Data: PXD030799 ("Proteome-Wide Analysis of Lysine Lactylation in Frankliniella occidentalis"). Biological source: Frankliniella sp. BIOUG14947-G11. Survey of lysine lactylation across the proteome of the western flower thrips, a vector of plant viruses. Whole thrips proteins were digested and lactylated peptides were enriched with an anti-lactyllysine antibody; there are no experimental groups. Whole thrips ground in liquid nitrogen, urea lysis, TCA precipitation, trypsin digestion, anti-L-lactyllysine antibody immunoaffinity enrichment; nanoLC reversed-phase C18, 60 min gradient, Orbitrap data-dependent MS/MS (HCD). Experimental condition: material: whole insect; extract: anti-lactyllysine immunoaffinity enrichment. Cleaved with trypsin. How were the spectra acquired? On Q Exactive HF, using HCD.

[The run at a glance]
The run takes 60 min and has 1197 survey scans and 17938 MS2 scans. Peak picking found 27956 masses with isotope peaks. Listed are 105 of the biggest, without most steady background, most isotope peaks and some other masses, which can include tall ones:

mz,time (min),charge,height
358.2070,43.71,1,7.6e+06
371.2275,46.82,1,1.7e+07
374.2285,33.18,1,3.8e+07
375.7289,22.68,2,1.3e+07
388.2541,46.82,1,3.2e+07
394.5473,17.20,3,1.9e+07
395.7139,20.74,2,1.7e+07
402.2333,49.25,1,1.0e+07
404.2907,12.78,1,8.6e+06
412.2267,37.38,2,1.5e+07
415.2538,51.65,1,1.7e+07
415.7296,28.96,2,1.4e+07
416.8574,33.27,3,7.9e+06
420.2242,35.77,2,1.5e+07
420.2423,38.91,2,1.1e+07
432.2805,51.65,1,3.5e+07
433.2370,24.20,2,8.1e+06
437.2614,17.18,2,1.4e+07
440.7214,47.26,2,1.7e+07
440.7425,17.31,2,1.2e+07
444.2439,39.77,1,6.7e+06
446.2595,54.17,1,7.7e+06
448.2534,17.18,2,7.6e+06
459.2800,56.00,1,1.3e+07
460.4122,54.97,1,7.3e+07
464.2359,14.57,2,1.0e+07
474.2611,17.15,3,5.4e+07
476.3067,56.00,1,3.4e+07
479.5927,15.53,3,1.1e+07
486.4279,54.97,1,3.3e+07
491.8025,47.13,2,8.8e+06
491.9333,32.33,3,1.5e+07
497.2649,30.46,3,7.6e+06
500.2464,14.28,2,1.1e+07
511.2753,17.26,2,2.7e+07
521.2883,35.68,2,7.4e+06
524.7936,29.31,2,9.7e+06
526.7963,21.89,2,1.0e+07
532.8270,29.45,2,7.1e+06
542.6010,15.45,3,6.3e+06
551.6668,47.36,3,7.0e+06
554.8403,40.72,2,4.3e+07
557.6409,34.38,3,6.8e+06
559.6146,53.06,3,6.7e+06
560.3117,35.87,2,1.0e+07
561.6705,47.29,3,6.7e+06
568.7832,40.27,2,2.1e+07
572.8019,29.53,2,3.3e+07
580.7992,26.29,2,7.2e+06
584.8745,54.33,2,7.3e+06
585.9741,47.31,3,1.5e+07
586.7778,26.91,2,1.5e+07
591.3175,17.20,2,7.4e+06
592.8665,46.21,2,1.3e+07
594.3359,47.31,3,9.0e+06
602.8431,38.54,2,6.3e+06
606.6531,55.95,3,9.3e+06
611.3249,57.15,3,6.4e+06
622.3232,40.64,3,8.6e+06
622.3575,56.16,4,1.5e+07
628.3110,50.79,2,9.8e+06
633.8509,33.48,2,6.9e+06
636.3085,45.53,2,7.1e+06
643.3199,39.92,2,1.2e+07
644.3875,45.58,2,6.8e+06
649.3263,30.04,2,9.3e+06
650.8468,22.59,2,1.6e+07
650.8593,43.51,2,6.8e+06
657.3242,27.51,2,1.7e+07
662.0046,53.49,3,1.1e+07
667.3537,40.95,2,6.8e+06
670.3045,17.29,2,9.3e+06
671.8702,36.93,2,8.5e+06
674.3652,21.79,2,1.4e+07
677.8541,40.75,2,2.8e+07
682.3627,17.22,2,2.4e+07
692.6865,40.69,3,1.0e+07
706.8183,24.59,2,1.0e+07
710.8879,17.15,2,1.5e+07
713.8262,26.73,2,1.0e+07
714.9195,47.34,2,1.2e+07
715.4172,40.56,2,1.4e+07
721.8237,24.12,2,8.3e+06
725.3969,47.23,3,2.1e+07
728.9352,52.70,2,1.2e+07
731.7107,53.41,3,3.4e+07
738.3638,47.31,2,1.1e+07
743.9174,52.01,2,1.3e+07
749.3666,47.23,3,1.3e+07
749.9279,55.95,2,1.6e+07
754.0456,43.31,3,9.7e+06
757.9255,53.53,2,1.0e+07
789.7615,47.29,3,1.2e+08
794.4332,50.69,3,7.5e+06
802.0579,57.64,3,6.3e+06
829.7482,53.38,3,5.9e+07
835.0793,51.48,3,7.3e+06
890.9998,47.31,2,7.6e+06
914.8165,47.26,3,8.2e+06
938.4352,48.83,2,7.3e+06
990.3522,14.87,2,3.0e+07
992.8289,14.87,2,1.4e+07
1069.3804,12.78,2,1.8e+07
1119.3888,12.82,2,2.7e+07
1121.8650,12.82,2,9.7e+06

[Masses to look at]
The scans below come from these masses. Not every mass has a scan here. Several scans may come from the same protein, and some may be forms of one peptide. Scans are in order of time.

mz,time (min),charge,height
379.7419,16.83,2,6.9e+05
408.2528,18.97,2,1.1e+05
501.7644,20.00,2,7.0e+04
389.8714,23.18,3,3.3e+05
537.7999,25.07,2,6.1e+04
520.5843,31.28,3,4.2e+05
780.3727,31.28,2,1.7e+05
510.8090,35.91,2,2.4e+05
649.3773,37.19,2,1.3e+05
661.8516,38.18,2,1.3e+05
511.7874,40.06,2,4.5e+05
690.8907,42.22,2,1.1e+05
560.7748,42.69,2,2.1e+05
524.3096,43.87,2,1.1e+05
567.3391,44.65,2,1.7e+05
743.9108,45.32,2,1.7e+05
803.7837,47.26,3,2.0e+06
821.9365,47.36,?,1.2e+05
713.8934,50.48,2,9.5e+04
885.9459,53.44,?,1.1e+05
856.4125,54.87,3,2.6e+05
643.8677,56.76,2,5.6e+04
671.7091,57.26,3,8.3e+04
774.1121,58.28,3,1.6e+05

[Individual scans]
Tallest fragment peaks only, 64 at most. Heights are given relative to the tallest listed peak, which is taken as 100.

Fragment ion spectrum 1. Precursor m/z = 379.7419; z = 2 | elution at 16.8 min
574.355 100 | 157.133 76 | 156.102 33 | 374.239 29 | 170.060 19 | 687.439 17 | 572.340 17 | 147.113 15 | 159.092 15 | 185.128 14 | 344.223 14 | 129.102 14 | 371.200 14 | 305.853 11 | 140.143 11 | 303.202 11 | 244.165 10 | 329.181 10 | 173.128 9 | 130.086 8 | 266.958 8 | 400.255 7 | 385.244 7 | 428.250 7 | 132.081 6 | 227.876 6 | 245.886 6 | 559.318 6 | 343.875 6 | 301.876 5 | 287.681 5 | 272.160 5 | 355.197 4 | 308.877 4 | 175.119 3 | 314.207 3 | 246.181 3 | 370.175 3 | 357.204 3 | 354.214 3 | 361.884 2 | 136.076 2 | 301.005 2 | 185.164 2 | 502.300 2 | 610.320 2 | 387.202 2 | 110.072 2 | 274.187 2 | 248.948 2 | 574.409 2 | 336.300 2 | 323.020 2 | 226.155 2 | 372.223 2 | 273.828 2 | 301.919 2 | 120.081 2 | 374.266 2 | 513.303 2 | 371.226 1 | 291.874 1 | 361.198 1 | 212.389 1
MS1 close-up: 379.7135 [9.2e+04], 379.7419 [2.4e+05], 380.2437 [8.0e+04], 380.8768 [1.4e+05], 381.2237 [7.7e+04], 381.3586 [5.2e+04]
ID: ALK[Lactyl]AGVK (90%)
Fragment ions:
129.102: y1-H2O
130.086: y1-NH3
147.113: y1
157.133: a2
185.128: b2
244.165: internal-K[Lactyl]A-CO
246.181: y2
272.160: internal-K[Lactyl]A
287.681: y5++
303.202: y3
314.207: internal-LK[Lactyl]
329.181: internal-K[Lactyl]AG
344.223: y6++
371.226: parent-NH3++
374.239: y4
385.244: b3
428.250: internal-K[Lactyl]AGV
513.303: b5
574.355: y5
687.439: y6

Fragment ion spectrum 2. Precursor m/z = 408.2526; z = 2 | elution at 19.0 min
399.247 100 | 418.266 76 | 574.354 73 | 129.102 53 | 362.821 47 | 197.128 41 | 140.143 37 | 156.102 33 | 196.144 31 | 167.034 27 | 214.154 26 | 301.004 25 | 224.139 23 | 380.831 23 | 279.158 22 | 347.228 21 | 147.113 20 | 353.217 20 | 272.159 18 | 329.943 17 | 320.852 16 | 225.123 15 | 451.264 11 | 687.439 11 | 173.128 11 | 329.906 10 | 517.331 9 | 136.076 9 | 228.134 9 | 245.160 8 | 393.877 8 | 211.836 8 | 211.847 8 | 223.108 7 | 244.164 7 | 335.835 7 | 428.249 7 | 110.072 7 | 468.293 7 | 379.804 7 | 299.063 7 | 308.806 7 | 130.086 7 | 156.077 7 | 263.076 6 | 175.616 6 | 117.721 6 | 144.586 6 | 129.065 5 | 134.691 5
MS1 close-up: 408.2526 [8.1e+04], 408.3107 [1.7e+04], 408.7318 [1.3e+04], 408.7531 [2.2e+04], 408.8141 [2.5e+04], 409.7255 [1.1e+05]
ID: QLGVAK[Lactyl]K (90%)
Fragment ions:
129.102: y1-H2O
130.086: y1-NH3
147.113: y1
214.154: a2
224.139: b2-H2O
225.123: b2-NH3
228.134: internal-GVA
244.164: internal-AK[Lactyl]-CO
272.159: internal-AK[Lactyl]
347.228: y2
399.247: parent-H2O++
418.266: y3
428.249: internal-GVAK[Lactyl]
451.264: b5-H2O
517.331: y4
574.354: y5
687.439: y6

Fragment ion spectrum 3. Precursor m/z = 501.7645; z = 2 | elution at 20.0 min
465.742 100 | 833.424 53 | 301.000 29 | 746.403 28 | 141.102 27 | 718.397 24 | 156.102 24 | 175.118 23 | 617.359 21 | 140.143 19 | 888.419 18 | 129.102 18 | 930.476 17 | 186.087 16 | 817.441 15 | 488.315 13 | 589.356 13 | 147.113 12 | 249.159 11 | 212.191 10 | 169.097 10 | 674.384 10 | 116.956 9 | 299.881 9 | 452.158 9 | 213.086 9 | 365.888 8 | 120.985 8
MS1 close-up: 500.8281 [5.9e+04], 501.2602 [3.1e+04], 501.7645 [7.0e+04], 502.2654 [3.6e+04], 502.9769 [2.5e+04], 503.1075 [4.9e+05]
ID: GGAAEEIK[Lactyl]R (90%)
Fragment ions:
175.118: y1
186.087: b3
488.315: y3
617.359: y4
746.403: y5
817.441: y6

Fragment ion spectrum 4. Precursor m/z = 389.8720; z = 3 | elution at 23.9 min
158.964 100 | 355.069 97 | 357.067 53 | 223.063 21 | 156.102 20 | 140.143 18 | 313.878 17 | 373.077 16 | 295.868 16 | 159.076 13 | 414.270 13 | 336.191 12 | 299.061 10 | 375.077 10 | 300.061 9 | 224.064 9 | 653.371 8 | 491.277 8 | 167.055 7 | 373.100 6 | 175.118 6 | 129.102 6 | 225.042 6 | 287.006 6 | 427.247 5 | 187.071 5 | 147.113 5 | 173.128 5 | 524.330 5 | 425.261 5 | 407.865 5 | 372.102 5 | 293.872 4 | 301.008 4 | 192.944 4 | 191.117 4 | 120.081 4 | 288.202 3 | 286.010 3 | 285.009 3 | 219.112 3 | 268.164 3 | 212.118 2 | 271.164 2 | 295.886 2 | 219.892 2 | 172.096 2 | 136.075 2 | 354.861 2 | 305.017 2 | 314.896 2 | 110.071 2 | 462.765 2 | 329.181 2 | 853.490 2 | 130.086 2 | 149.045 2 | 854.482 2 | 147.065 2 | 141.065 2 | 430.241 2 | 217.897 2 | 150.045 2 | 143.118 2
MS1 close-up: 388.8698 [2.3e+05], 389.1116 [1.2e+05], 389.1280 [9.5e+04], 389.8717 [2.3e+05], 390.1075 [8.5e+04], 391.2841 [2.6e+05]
ID: DAGAK[Lactyl]EVHIR (40%)
Fragment ions:
110.071: Imm-H
159.076: a2
175.118: y1
187.071: b2
288.202: y2
425.261: y3
427.247: y6++
462.765: y7++
491.277: y8++
524.330: y4
653.371: y5
853.490: y6

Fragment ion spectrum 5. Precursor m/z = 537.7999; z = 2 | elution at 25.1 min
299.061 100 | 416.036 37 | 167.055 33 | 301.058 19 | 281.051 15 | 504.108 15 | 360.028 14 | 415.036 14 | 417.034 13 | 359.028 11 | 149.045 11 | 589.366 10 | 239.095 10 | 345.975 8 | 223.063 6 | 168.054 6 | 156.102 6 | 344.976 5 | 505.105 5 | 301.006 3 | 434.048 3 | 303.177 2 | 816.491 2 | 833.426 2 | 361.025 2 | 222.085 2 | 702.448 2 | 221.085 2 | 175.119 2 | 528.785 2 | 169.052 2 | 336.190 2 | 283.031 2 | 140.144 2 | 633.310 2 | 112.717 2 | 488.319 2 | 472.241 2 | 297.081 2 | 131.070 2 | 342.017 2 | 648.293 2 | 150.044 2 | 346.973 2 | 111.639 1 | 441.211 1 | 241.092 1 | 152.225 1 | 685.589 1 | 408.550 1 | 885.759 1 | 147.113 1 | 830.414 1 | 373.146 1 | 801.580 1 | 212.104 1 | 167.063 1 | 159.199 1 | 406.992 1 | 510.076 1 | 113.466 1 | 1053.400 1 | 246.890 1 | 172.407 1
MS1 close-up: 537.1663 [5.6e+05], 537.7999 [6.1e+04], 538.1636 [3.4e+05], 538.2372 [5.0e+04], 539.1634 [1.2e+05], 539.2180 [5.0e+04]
ID: SGNNITK[Lactyl]LR (40%)
Fragment ions:
175.119: y1
241.092: b3-H2O
373.146: b4
488.319: y3
589.366: y4
702.448: y5
816.491: y6

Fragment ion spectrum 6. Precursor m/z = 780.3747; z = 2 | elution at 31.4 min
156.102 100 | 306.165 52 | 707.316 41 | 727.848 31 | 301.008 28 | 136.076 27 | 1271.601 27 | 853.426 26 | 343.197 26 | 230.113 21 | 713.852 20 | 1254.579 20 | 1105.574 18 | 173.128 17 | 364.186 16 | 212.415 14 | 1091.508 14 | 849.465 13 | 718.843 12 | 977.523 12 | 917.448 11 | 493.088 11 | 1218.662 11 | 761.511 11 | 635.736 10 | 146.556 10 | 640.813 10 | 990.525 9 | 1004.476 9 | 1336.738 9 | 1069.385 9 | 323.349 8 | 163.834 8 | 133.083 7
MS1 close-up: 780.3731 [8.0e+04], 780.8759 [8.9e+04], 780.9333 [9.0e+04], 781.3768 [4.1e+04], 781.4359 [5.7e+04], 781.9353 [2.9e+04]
ID: YKDHYPLSSYK[Lactyl]S (90%)
Fragment ions:
136.076: Imm-Y
306.165: y2
707.316: b5
718.843: b11-H2O++
727.848: b11++
853.426: y7
917.448: b7
1004.476: b8
1091.508: b9
1254.579: b10

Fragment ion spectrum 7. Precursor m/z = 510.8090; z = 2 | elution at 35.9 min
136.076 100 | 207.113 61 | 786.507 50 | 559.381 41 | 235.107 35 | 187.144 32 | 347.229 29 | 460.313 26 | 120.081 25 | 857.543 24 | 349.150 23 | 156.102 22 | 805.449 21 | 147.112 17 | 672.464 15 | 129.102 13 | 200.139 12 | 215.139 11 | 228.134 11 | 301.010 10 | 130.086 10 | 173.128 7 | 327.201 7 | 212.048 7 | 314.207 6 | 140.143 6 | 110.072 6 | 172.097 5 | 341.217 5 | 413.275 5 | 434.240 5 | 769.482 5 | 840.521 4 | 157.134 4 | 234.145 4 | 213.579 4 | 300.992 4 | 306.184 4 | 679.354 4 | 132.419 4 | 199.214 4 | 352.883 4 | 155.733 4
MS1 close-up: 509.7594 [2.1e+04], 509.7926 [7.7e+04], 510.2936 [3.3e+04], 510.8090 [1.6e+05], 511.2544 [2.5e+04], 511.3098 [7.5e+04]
ID: YANIVLK[Lactyl]K (90%)
Fragment ions:
129.102: y1-H2O
130.086: y1-NH3
136.076: Imm-Y
147.112: y1
200.139: internal-NI-CO
207.113: a2
228.134: internal-NI
235.107: b2
314.207: internal-LK[Lactyl]
327.201: internal-NIV
347.229: y2
349.150: b3
413.275: internal-VLK[Lactyl]
460.313: y3
559.381: y4
672.464: y5
769.482: y6-NH3
786.507: y6
840.521: y7-NH3
857.543: y7

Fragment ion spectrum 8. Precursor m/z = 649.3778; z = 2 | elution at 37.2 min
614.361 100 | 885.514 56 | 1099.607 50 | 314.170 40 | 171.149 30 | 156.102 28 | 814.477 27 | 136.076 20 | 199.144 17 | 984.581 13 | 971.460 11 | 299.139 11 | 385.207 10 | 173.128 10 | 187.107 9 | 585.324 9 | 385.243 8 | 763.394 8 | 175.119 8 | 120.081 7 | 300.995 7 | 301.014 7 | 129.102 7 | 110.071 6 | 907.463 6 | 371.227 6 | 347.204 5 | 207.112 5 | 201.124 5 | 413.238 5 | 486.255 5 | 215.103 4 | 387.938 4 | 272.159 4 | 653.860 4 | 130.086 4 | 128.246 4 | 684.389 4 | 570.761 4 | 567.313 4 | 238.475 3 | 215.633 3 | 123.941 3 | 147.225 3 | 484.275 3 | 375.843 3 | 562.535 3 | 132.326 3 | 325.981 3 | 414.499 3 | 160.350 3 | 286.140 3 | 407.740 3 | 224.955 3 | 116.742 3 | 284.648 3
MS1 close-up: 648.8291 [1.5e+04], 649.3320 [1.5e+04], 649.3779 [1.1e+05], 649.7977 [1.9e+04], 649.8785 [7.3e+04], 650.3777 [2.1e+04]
ID: VVDVAK[Lactyl]PAVATR (90%)
Fragment ions:
171.149: a2
175.119: y1
187.107: internal-VD-CO
199.144: b2
215.103: internal-VD
272.159: internal-AK[Lactyl]
286.140: internal-DVA
314.170: b3
347.204: y3
371.227: internal-VAK[Lactyl]
385.207: internal-VDVA
385.243: a4
407.740: y7++
413.238: b4
484.275: b5
486.255: internal-DVAK[Lactyl]
614.361: y6
684.389: b6
814.477: y7
885.514: y8
984.581: y9
1099.607: y10

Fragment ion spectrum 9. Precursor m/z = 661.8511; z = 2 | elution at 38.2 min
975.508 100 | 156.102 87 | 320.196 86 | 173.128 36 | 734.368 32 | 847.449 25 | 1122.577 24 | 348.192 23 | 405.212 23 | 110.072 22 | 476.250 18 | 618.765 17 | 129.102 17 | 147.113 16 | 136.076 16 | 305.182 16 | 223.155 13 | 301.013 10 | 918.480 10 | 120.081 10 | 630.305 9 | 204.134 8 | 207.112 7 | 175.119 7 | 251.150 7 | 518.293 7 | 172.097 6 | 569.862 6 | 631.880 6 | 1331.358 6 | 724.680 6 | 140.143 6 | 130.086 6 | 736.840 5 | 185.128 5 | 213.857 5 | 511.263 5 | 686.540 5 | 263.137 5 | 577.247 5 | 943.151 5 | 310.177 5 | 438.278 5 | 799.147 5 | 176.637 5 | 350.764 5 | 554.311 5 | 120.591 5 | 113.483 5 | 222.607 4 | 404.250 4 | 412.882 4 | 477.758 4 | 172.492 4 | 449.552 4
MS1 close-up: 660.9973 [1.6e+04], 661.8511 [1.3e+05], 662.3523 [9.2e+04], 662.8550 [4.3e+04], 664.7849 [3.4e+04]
ID: K[Lactyl]FGAISENVTGK (90%)
Fragment ions:
120.081: Imm-F
129.102: y1-H2O
130.086: y1-NH3
147.113: y1
173.128: a1
185.128: internal-AI
204.134: y2
305.182: y3
320.196: a2
348.192: b2
404.250: y4
405.212: b3
476.250: b4
518.293: y5
630.305: y6-NH3
734.368: y7
847.449: y8
918.480: y9
975.508: y10
1122.577: y11

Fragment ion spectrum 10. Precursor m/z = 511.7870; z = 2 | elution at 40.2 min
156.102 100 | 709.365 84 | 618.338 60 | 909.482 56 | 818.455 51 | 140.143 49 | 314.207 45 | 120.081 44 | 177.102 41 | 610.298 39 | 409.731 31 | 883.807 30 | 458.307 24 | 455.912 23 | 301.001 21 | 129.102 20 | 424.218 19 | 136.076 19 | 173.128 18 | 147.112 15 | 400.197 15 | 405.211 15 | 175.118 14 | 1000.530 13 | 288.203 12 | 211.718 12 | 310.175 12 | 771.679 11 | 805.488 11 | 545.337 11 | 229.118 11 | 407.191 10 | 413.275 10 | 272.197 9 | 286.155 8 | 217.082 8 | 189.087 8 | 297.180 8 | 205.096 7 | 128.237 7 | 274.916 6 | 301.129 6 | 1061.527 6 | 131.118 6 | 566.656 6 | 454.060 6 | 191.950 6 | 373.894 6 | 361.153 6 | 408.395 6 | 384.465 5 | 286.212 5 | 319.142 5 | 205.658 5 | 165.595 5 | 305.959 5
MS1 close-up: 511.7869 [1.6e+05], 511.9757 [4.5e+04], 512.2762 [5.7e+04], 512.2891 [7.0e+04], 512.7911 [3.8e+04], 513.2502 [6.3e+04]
ID: IK[Lactyl]VWNYK (90%)
Fragment ions:
129.102: y1-H2O
136.076: Imm-Y
147.112: y1
286.212: a2
297.180: b2-NH3
310.175: y2
314.207: b2
400.197: internal-VWN
407.191: y3-NH3
413.275: b3
424.218: y3
610.298: y4
709.365: y5
909.482: y6

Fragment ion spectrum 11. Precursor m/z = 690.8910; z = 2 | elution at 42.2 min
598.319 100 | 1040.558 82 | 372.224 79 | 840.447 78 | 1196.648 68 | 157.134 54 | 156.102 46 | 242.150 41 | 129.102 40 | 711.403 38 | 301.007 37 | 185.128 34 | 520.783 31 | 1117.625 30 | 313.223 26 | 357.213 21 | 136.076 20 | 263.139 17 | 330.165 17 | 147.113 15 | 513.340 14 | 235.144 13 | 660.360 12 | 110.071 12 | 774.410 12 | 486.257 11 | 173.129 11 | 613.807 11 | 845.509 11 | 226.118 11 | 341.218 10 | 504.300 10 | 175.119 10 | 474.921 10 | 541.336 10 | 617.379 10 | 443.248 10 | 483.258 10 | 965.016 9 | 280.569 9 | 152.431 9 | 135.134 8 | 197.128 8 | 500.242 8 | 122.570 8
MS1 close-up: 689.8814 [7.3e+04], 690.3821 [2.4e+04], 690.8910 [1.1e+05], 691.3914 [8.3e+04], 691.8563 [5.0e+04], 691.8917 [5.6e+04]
ID: ALGVK[Lactyl]ELPEPQK (90%)
Fragment ions:
129.102: y1-H2O
147.113: y1
157.134: a2
185.128: b2
226.118: internal-PQ
242.150: b3
313.223: a4
330.165: internal-K[Lactyl]E
341.218: b4
357.213: internal-GVK[Lactyl]
372.224: y3
443.248: internal-K[Lactyl]EL
483.258: y4-H2O
486.257: internal-GVK[Lactyl]E
513.340: a5
520.783: y8++
541.336: b5
598.319: y5
711.403: y6
840.447: y7
1040.558: y8
1196.648: y10

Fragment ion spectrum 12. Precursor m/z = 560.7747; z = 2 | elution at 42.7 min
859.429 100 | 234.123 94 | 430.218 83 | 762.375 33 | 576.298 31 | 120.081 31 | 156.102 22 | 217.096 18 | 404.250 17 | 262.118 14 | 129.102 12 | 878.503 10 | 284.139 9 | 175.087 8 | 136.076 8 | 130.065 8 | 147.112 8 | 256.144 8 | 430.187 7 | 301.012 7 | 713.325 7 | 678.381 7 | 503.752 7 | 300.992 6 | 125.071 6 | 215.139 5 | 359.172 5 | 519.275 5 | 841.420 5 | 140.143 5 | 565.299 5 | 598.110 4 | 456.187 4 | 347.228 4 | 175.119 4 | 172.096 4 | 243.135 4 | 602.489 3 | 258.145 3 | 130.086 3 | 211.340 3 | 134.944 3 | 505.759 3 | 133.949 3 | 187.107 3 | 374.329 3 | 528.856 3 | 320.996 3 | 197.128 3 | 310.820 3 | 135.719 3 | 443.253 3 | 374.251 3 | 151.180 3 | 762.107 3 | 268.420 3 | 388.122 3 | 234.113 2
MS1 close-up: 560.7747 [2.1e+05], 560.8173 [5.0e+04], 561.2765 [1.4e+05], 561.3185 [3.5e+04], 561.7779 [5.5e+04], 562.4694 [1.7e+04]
ID: NFPWGDGK[Lactyl]K (90%)
Fragment ions:
120.081: Imm-F
129.102: y1-H2O
130.086: y1-NH3
147.112: y1
234.123: a2
256.144: internal-PW-CO
258.145: internal-GK[Lactyl]
262.118: b2
284.139: internal-PW
347.228: y2
359.172: b3
404.250: y3
430.218: y7++
456.187: internal-PWGD
503.752: y8++
519.275: y4
576.298: y5
713.325: internal-PWGDGK[Lactyl]
762.375: y6
841.420: y7-H2O
859.429: y7

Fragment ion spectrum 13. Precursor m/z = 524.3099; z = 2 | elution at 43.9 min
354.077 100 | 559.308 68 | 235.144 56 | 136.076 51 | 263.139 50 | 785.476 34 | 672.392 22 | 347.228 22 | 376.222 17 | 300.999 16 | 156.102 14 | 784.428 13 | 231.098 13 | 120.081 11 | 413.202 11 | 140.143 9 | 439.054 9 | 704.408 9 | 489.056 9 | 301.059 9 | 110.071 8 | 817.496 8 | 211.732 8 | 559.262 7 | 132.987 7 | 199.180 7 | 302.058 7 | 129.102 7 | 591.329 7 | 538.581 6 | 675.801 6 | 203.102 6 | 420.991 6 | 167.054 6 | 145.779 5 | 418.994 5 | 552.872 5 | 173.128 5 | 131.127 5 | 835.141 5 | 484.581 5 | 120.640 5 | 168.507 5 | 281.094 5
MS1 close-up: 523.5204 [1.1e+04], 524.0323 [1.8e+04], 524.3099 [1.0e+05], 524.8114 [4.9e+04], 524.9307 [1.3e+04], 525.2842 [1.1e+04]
ID: VYLLPDK[Lactyl]K (85%); or VYLLPDKK[Lactyl] (5%)
Fragment ions, assuming the first:
129.102: y1-H2O
136.076: Imm-Y
235.144: a2
263.139: b2
347.228: y2
376.222: b3
413.202: internal-PDK[Lactyl]
559.308: y4
672.392: y5
785.476: y6

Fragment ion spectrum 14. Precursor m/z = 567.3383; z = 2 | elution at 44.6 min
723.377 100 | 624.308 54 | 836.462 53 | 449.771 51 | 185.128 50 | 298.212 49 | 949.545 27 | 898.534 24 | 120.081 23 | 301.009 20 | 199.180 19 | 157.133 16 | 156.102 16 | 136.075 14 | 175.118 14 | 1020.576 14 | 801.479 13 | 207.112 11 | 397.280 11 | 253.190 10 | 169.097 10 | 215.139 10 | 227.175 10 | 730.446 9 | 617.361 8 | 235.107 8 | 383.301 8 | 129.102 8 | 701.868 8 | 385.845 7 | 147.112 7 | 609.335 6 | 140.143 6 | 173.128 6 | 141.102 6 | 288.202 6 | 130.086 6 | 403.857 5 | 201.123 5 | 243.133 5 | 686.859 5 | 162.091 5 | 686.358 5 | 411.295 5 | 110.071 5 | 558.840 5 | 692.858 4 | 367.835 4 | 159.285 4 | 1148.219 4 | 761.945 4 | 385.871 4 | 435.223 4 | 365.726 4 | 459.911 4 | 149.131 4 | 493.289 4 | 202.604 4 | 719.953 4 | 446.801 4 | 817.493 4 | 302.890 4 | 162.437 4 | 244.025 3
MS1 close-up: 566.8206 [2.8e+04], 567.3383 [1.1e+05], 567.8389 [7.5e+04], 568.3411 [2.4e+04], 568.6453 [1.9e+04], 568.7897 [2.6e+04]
ID: IALIVGQTYR (99%)
Fragment ions:
136.075: Imm-Y
157.133: a2
175.118: y1
185.128: b2
199.180: internal-LI-CO
227.175: internal-LI
298.212: b3
383.301: a4
397.280: internal-ALIV
411.295: b4
624.308: y5
723.377: y6
836.462: y7
949.545: y8
1020.576: y9

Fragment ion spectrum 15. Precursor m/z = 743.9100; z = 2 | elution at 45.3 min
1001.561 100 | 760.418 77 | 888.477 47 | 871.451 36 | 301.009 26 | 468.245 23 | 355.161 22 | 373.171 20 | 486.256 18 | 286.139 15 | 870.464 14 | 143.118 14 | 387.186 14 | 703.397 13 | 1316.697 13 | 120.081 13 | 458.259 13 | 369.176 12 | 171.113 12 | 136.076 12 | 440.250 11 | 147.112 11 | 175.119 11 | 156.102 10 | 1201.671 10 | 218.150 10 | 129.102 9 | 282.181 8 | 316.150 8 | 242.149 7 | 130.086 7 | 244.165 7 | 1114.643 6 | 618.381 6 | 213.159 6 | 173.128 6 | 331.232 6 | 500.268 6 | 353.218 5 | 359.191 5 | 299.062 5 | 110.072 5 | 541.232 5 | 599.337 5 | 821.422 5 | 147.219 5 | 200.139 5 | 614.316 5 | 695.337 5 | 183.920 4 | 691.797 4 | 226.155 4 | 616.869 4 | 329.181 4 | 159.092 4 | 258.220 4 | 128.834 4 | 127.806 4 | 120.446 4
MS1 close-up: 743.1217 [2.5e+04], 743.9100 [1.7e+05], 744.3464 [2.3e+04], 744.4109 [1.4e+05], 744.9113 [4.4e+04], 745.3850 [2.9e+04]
ID: VADSIIQGGK[Lactyl]DLAK (90%)
Fragment ions:
129.102: y1-H2O
130.086: y1-NH3
143.118: a2
147.112: y1
171.113: b2
200.139: y2-H2O
218.150: y2
242.149: internal-IQ
286.139: b3
316.150: internal-K[Lactyl]D
331.232: y3
355.161: b4-H2O
373.171: b4
387.186: internal-ADSI
458.259: a5
468.245: b5-H2O
486.256: b5
500.268: internal-K[Lactyl]DLA
599.337: b6
703.397: y6
760.418: y7
870.464: y8-H2O
871.451: y8-NH3
888.477: y8
1001.561: y9
1114.643: y10
1201.671: y11
1316.697: y12

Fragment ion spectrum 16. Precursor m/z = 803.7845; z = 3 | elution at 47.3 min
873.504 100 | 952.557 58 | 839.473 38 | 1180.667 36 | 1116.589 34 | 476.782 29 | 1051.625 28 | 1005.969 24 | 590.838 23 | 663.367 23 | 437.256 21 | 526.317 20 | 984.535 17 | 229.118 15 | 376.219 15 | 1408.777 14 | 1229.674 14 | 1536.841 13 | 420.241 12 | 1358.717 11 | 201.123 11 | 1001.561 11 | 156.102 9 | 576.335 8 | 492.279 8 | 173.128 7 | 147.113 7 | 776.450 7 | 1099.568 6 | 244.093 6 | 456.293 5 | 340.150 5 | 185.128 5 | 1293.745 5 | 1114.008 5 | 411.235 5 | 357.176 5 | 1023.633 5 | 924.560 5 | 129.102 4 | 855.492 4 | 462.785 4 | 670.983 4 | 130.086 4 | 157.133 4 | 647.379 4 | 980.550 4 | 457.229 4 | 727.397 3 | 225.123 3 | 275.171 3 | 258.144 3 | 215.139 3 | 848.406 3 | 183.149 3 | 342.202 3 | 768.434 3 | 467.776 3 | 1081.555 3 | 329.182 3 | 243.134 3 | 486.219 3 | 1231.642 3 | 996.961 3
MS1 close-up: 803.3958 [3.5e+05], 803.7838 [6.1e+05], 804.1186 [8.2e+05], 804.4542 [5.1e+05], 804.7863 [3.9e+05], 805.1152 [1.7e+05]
ID: TVVRPAGSALVELDQPLSK[Lactyl]TQK (90%)
Fragment ions:
129.102: y1-H2O
130.086: y1-NH3
147.113: y1
157.133: internal-AL-CO
173.128: a2
185.128: internal-AL
201.123: b2
215.139: internal-EL-CO
225.123: internal-EL-H2O
229.118: internal-VE
243.134: internal-EL
244.093: internal-DQ
258.144: y2-NH3
275.171: y2
329.182: internal-GSAL
342.202: internal-LVE
357.176: internal-LDQ
376.219: y3
411.235: b9-H2O++
420.241: b9++
437.256: y7++
456.293: b4
457.229: internal-VELD
467.776: b10-H2O++
476.782: b10++
486.219: internal-ELDQ
492.279: y8-H2O++
526.317: b11++
576.335: y4
590.838: b12++
647.379: b13++
663.367: y5
727.397: internal-PLSK[Lactyl]TQ
768.434: b8
776.450: y6
839.473: b9
855.492: y7-H2O
873.504: y7
924.560: a10
952.557: b10
984.535: y8-NH3
1001.561: y8
1023.633: a11
1051.625: b11
1099.568: y9-NH3
1116.589: y9
1180.667: b12
1229.674: y10
1293.745: b13
1358.717: y11
1408.777: b14
1536.841: b15

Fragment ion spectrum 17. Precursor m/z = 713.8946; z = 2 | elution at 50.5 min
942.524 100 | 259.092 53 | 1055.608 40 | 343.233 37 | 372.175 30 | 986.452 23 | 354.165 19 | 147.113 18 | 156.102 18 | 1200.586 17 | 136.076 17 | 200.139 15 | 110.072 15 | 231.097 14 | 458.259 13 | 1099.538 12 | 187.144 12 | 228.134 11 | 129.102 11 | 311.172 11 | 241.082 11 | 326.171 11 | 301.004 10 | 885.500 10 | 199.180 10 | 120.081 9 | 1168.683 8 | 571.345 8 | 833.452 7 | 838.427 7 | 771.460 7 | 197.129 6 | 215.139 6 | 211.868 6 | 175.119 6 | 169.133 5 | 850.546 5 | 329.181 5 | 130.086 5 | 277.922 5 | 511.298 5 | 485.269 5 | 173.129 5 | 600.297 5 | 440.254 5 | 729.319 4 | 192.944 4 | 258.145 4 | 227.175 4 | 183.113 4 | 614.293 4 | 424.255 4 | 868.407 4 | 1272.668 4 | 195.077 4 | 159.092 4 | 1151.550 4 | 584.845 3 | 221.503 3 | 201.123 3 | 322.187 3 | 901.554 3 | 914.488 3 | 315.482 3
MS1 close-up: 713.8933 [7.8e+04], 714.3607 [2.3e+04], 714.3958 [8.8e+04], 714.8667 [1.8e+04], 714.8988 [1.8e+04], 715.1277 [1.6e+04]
ID: EELIGNK[Lactyl]LDPVK (90%)
Fragment ions:
129.102: y1-H2O
130.086: y1-NH3
147.113: y1
169.133: internal-PV-CO
197.129: internal-PV
199.180: internal-LI-CO
227.175: internal-LI
231.097: a2
241.082: b2-H2O
259.092: b2
326.171: internal-LDP
343.233: y3
354.165: b3-H2O
372.175: b3
440.254: y4-H2O
458.259: y4
485.269: internal-IGNK[Lactyl]
571.345: y5
584.845: y10++
771.460: y6
838.427: b7-H2O
885.500: y7
942.524: y8
1055.608: y9
1168.683: y10

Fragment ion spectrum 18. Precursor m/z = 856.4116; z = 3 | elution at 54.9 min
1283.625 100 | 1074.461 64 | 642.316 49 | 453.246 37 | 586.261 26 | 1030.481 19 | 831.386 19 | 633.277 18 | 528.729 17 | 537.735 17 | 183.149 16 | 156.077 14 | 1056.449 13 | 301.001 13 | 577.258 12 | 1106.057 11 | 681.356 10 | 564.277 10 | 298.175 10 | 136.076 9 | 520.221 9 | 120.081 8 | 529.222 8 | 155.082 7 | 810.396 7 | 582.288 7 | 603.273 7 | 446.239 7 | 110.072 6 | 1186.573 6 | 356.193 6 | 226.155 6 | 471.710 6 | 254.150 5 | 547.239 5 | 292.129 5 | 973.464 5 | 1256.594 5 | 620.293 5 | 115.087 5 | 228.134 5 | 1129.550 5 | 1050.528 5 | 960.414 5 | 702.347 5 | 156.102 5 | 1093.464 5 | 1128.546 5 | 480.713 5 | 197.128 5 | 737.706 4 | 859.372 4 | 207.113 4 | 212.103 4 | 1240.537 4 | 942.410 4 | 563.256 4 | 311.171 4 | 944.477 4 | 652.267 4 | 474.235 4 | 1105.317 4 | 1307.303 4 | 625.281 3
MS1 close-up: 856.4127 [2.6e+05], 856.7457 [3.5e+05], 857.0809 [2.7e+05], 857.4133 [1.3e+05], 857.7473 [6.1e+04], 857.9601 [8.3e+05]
ID: SFFHNPETNPLPGVGYEVEPK[Lactyl]H (90%)
Fragment ions:
110.072: Imm-H
120.081: Imm-F
136.076: Imm-Y
155.082: internal-PG
156.077: y1
207.113: a2
212.103: internal-NP
254.150: internal-PGV
298.175: internal-PK[Lactyl]
311.171: internal-PGVG
356.193: y2
453.246: y3
471.710: b8-H2O++
474.235: internal-PGVGY
480.713: b8++
528.729: b9-H2O++
529.222: b9-NH3++
537.735: b9++
564.277: y4-H2O
577.258: b10-H2O++
582.288: y4
586.261: b10++
603.273: internal-PGVGYE
633.277: b5
642.316: y11++
681.356: y5
810.396: y6
859.372: b7
942.410: b8-H2O
960.414: b8
973.464: y7
1030.481: y8
1056.449: b9-H2O
1074.461: b9
1129.550: y9
1186.573: y10
1283.625: y11

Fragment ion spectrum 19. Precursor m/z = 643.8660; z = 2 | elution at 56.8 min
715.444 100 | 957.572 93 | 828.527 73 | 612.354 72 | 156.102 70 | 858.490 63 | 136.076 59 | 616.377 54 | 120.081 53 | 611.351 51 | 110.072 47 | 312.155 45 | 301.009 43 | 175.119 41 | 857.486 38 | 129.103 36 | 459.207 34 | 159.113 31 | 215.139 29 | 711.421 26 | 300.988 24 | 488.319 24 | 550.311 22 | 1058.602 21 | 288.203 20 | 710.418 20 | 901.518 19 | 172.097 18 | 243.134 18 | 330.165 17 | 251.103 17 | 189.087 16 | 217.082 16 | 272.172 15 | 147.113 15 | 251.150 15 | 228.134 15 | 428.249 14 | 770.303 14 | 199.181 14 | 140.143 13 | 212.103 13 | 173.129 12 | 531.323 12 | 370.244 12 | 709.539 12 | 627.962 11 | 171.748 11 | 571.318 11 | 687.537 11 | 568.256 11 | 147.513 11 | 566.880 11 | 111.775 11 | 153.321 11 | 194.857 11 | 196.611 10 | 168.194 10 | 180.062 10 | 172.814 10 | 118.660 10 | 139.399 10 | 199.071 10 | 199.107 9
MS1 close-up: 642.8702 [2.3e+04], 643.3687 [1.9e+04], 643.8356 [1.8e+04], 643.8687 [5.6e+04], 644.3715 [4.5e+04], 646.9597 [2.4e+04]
ID: DTIEIVQK[Lactyl]LR (90%)
Fragment ions:
175.119: y1
189.087: a2
199.071: b2-H2O
217.082: b2
288.203: y2
312.155: b3-H2O
330.165: b3
428.249: internal-VQK[Lactyl]
459.207: b4
488.319: y3
616.377: y4
715.444: y5
828.527: y6
957.572: y7

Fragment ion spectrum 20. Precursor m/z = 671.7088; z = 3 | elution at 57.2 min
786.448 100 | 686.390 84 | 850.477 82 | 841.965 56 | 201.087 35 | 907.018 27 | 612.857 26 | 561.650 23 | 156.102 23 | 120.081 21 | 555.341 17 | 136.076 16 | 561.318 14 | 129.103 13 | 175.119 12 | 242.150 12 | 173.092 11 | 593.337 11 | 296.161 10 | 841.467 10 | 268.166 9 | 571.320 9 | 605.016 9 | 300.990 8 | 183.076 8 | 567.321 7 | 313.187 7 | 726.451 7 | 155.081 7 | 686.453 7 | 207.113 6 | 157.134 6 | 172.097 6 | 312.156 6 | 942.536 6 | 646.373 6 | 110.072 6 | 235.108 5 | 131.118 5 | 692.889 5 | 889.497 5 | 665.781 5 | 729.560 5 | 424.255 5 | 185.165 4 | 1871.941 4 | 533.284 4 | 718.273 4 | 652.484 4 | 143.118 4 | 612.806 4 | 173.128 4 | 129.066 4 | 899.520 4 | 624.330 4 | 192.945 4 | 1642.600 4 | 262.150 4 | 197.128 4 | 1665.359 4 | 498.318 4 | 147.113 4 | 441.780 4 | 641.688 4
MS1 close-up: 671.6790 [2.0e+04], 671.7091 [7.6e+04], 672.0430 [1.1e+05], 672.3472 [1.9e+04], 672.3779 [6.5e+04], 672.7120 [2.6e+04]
ID: EAIQK[Lactyl]FDNLRPLIVER (90%)
Fragment ions:
120.081: Imm-F
173.092: a2
175.119: y1
183.076: b2-H2O
201.087: b2
242.150: internal-IQ
296.161: b3-H2O
313.187: internal-AIQ
441.780: y7++
498.318: y8++
555.341: y9++
567.321: y13+++
605.016: y14+++
612.857: y10++
624.330: b5-H2O
686.390: y11++
726.451: y6
786.448: y12++
841.467: y13-H2O++
841.965: y13-NH3++
850.477: y13++
907.018: y14++
942.536: y15++

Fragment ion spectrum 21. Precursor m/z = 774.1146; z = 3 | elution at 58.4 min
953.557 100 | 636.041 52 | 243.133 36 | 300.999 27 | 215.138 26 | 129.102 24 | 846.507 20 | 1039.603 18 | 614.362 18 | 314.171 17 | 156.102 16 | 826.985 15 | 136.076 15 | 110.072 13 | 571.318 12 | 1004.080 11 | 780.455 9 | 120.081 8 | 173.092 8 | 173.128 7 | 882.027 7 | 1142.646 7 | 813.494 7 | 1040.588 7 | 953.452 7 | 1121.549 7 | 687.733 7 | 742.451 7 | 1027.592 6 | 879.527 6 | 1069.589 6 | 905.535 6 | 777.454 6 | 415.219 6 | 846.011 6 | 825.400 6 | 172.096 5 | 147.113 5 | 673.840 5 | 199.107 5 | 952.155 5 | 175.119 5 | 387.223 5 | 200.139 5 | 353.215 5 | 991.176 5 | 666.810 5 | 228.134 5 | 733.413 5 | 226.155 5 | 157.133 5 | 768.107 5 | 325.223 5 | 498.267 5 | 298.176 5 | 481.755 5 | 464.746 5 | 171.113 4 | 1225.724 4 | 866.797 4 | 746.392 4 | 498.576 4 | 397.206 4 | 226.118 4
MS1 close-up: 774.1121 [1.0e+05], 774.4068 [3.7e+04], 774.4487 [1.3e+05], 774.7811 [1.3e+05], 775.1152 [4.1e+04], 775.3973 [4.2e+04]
ID: IEATPGVVQK[Lactyl]VVDVAKPAVATR (85%)
Fragment ions:
171.113: internal-VA
173.092: internal-AT
175.119: y1
199.107: internal-TP
200.139: internal-AK
215.138: a2
226.155: internal-KP
228.134: internal-VQ
243.133: b2
314.171: b3
353.215: internal-PGVV
387.223: a4
397.206: b4-H2O
415.219: b4
614.362: y6
742.451: y7
768.107: parent-H2O+++
777.454: y14++
813.494: y8
826.985: y15++
953.557: y18++
1004.080: y19++
1027.592: y10
1039.603: y20++
1225.724: y12

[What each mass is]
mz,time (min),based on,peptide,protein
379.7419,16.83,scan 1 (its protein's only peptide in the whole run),ALK[Lactyl]AGVK,Aminopeptidase W07G4.4 isoform X2 (A0A6J1SZU3) (rests on one peptide)
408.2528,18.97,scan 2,QLGVAK[Lactyl]K,Amidophosphoribosyltransferase (A0A6J1SFS0)
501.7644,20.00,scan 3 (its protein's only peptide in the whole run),GGAAEEIK[Lactyl]R,Amino acid transporter (A0A9C6X6B2) (rests on one peptide)
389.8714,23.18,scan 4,DAGAK[Lactyl]EVHIR (only a guess),"Amidophosphoribosyltransferase (A0A6J1SFS0), if the peptide is right"
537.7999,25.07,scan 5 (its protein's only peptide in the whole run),SGNNITK[Lactyl]LR (only a guess),"Heterogeneous nuclear ribonucleoprotein K isoform X1 (A0A6J1T2R2), if the peptide is right (rests on one peptide)"
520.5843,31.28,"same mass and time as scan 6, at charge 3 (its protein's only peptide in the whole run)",YKDHYPLSSYK[Lactyl]S,2-oxoisovalerate dehydrogenase subunit alpha (A0A6J1SKT6) (rests on one peptide)
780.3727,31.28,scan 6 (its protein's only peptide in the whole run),YKDHYPLSSYK[Lactyl]S,2-oxoisovalerate dehydrogenase subunit alpha (A0A6J1SKT6) (rests on one peptide)
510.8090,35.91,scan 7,YANIVLK[Lactyl]K,Small ribosomal subunit protein uS13 (A0A6J1T628)
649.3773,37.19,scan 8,VVDVAK[Lactyl]PAVATR,Circadian locomoter output cycles protein kaput-like (A0A9C6XWF6)
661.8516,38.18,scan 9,K[Lactyl]FGAISENVTGK,Amidophosphoribosyltransferase (A0A6J1SFS0)
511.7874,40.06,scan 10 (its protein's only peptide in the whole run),IK[Lactyl]VWNYK,Coatomer subunit alpha (A0A6J1T5G0) (rests on one peptide)
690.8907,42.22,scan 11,ALGVK[Lactyl]ELPEPQK,Uncharacterized protein LOC113217913 (A0A6J1TKE5)
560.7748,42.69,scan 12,NFPWGDGK[Lactyl]K,Cytochrome c oxidase subunit (A0A6J1RUY0)
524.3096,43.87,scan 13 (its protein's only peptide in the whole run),VYLLPDK[Lactyl]K (site uncertain),Synaptotagmin 1 isoform X1 (A0A9C6X910) (rests on one peptide)
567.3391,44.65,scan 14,IALIVGQTYR,Vitellogenin-A1 (A0AAE1H0W0)
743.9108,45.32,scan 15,VADSIIQGGK[Lactyl]DLAK,Uncharacterized protein LOC113217913 (A0A6J1TKE5)
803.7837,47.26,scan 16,TVVRPAGSALVELDQPLSK[Lactyl]TQK,Circadian locomoter output cycles protein kaput-like (A0A9C6XWF6)
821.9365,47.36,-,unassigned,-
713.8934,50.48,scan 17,EELIGNK[Lactyl]LDPVK,Amidophosphoribosyltransferase (A0A6J1SFS0)
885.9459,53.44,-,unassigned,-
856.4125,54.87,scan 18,SFFHNPETNPLPGVGYEVEPK[Lactyl]H,Cytochrome c oxidase subunit (A0A6J1RUY0)
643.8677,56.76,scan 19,DTIEIVQK[Lactyl]LR,NADH dehydrogenase [ubiquinone] 1 alpha subcomplex subunit 7 (A0A6J1SJ98)
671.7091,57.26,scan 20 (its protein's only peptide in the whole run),EAIQK[Lactyl]FDNLRPLIVER,Coatomer subunit beta (A0A6J1SE42) (rests on one peptide)
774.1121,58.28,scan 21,IEATPGVVQK[Lactyl]VVDVAKPAVATR,Circadian locomoter output cycles protein kaput-like (A0A9C6XWF6)

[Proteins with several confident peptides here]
- Scans 2, 9 and 17: 3 peptides of Amidophosphoribosyltransferase (LOC113205887, A0A6J1SFS0, Frankliniella occidentalis). These scans cover residues 402-419 and 472-483 of its 534 residues. Scan 4 may belong here too.
- Scans 8, 16 and 21: 3 peptides of Circadian locomoter output cycles protein kaput-like (LOC113214214, A0A9C6XWF6, Frankliniella occidentalis). These scans cover residues 114-135 and 155-176 of its 502 residues.
- Scans 11 and 15: 2 peptides of Uncharacterized protein LOC113217913 (LOC113217913, A0A6J1TKE5, Frankliniella occidentalis). These scans cover residues 50-75 of its 184 residues.
- Scans 12 and 18: 2 peptides of Cytochrome c oxidase subunit (LOC113202241, A0A6J1RUY0, Frankliniella occidentalis). These scans cover residues 83-113 of its 113 residues.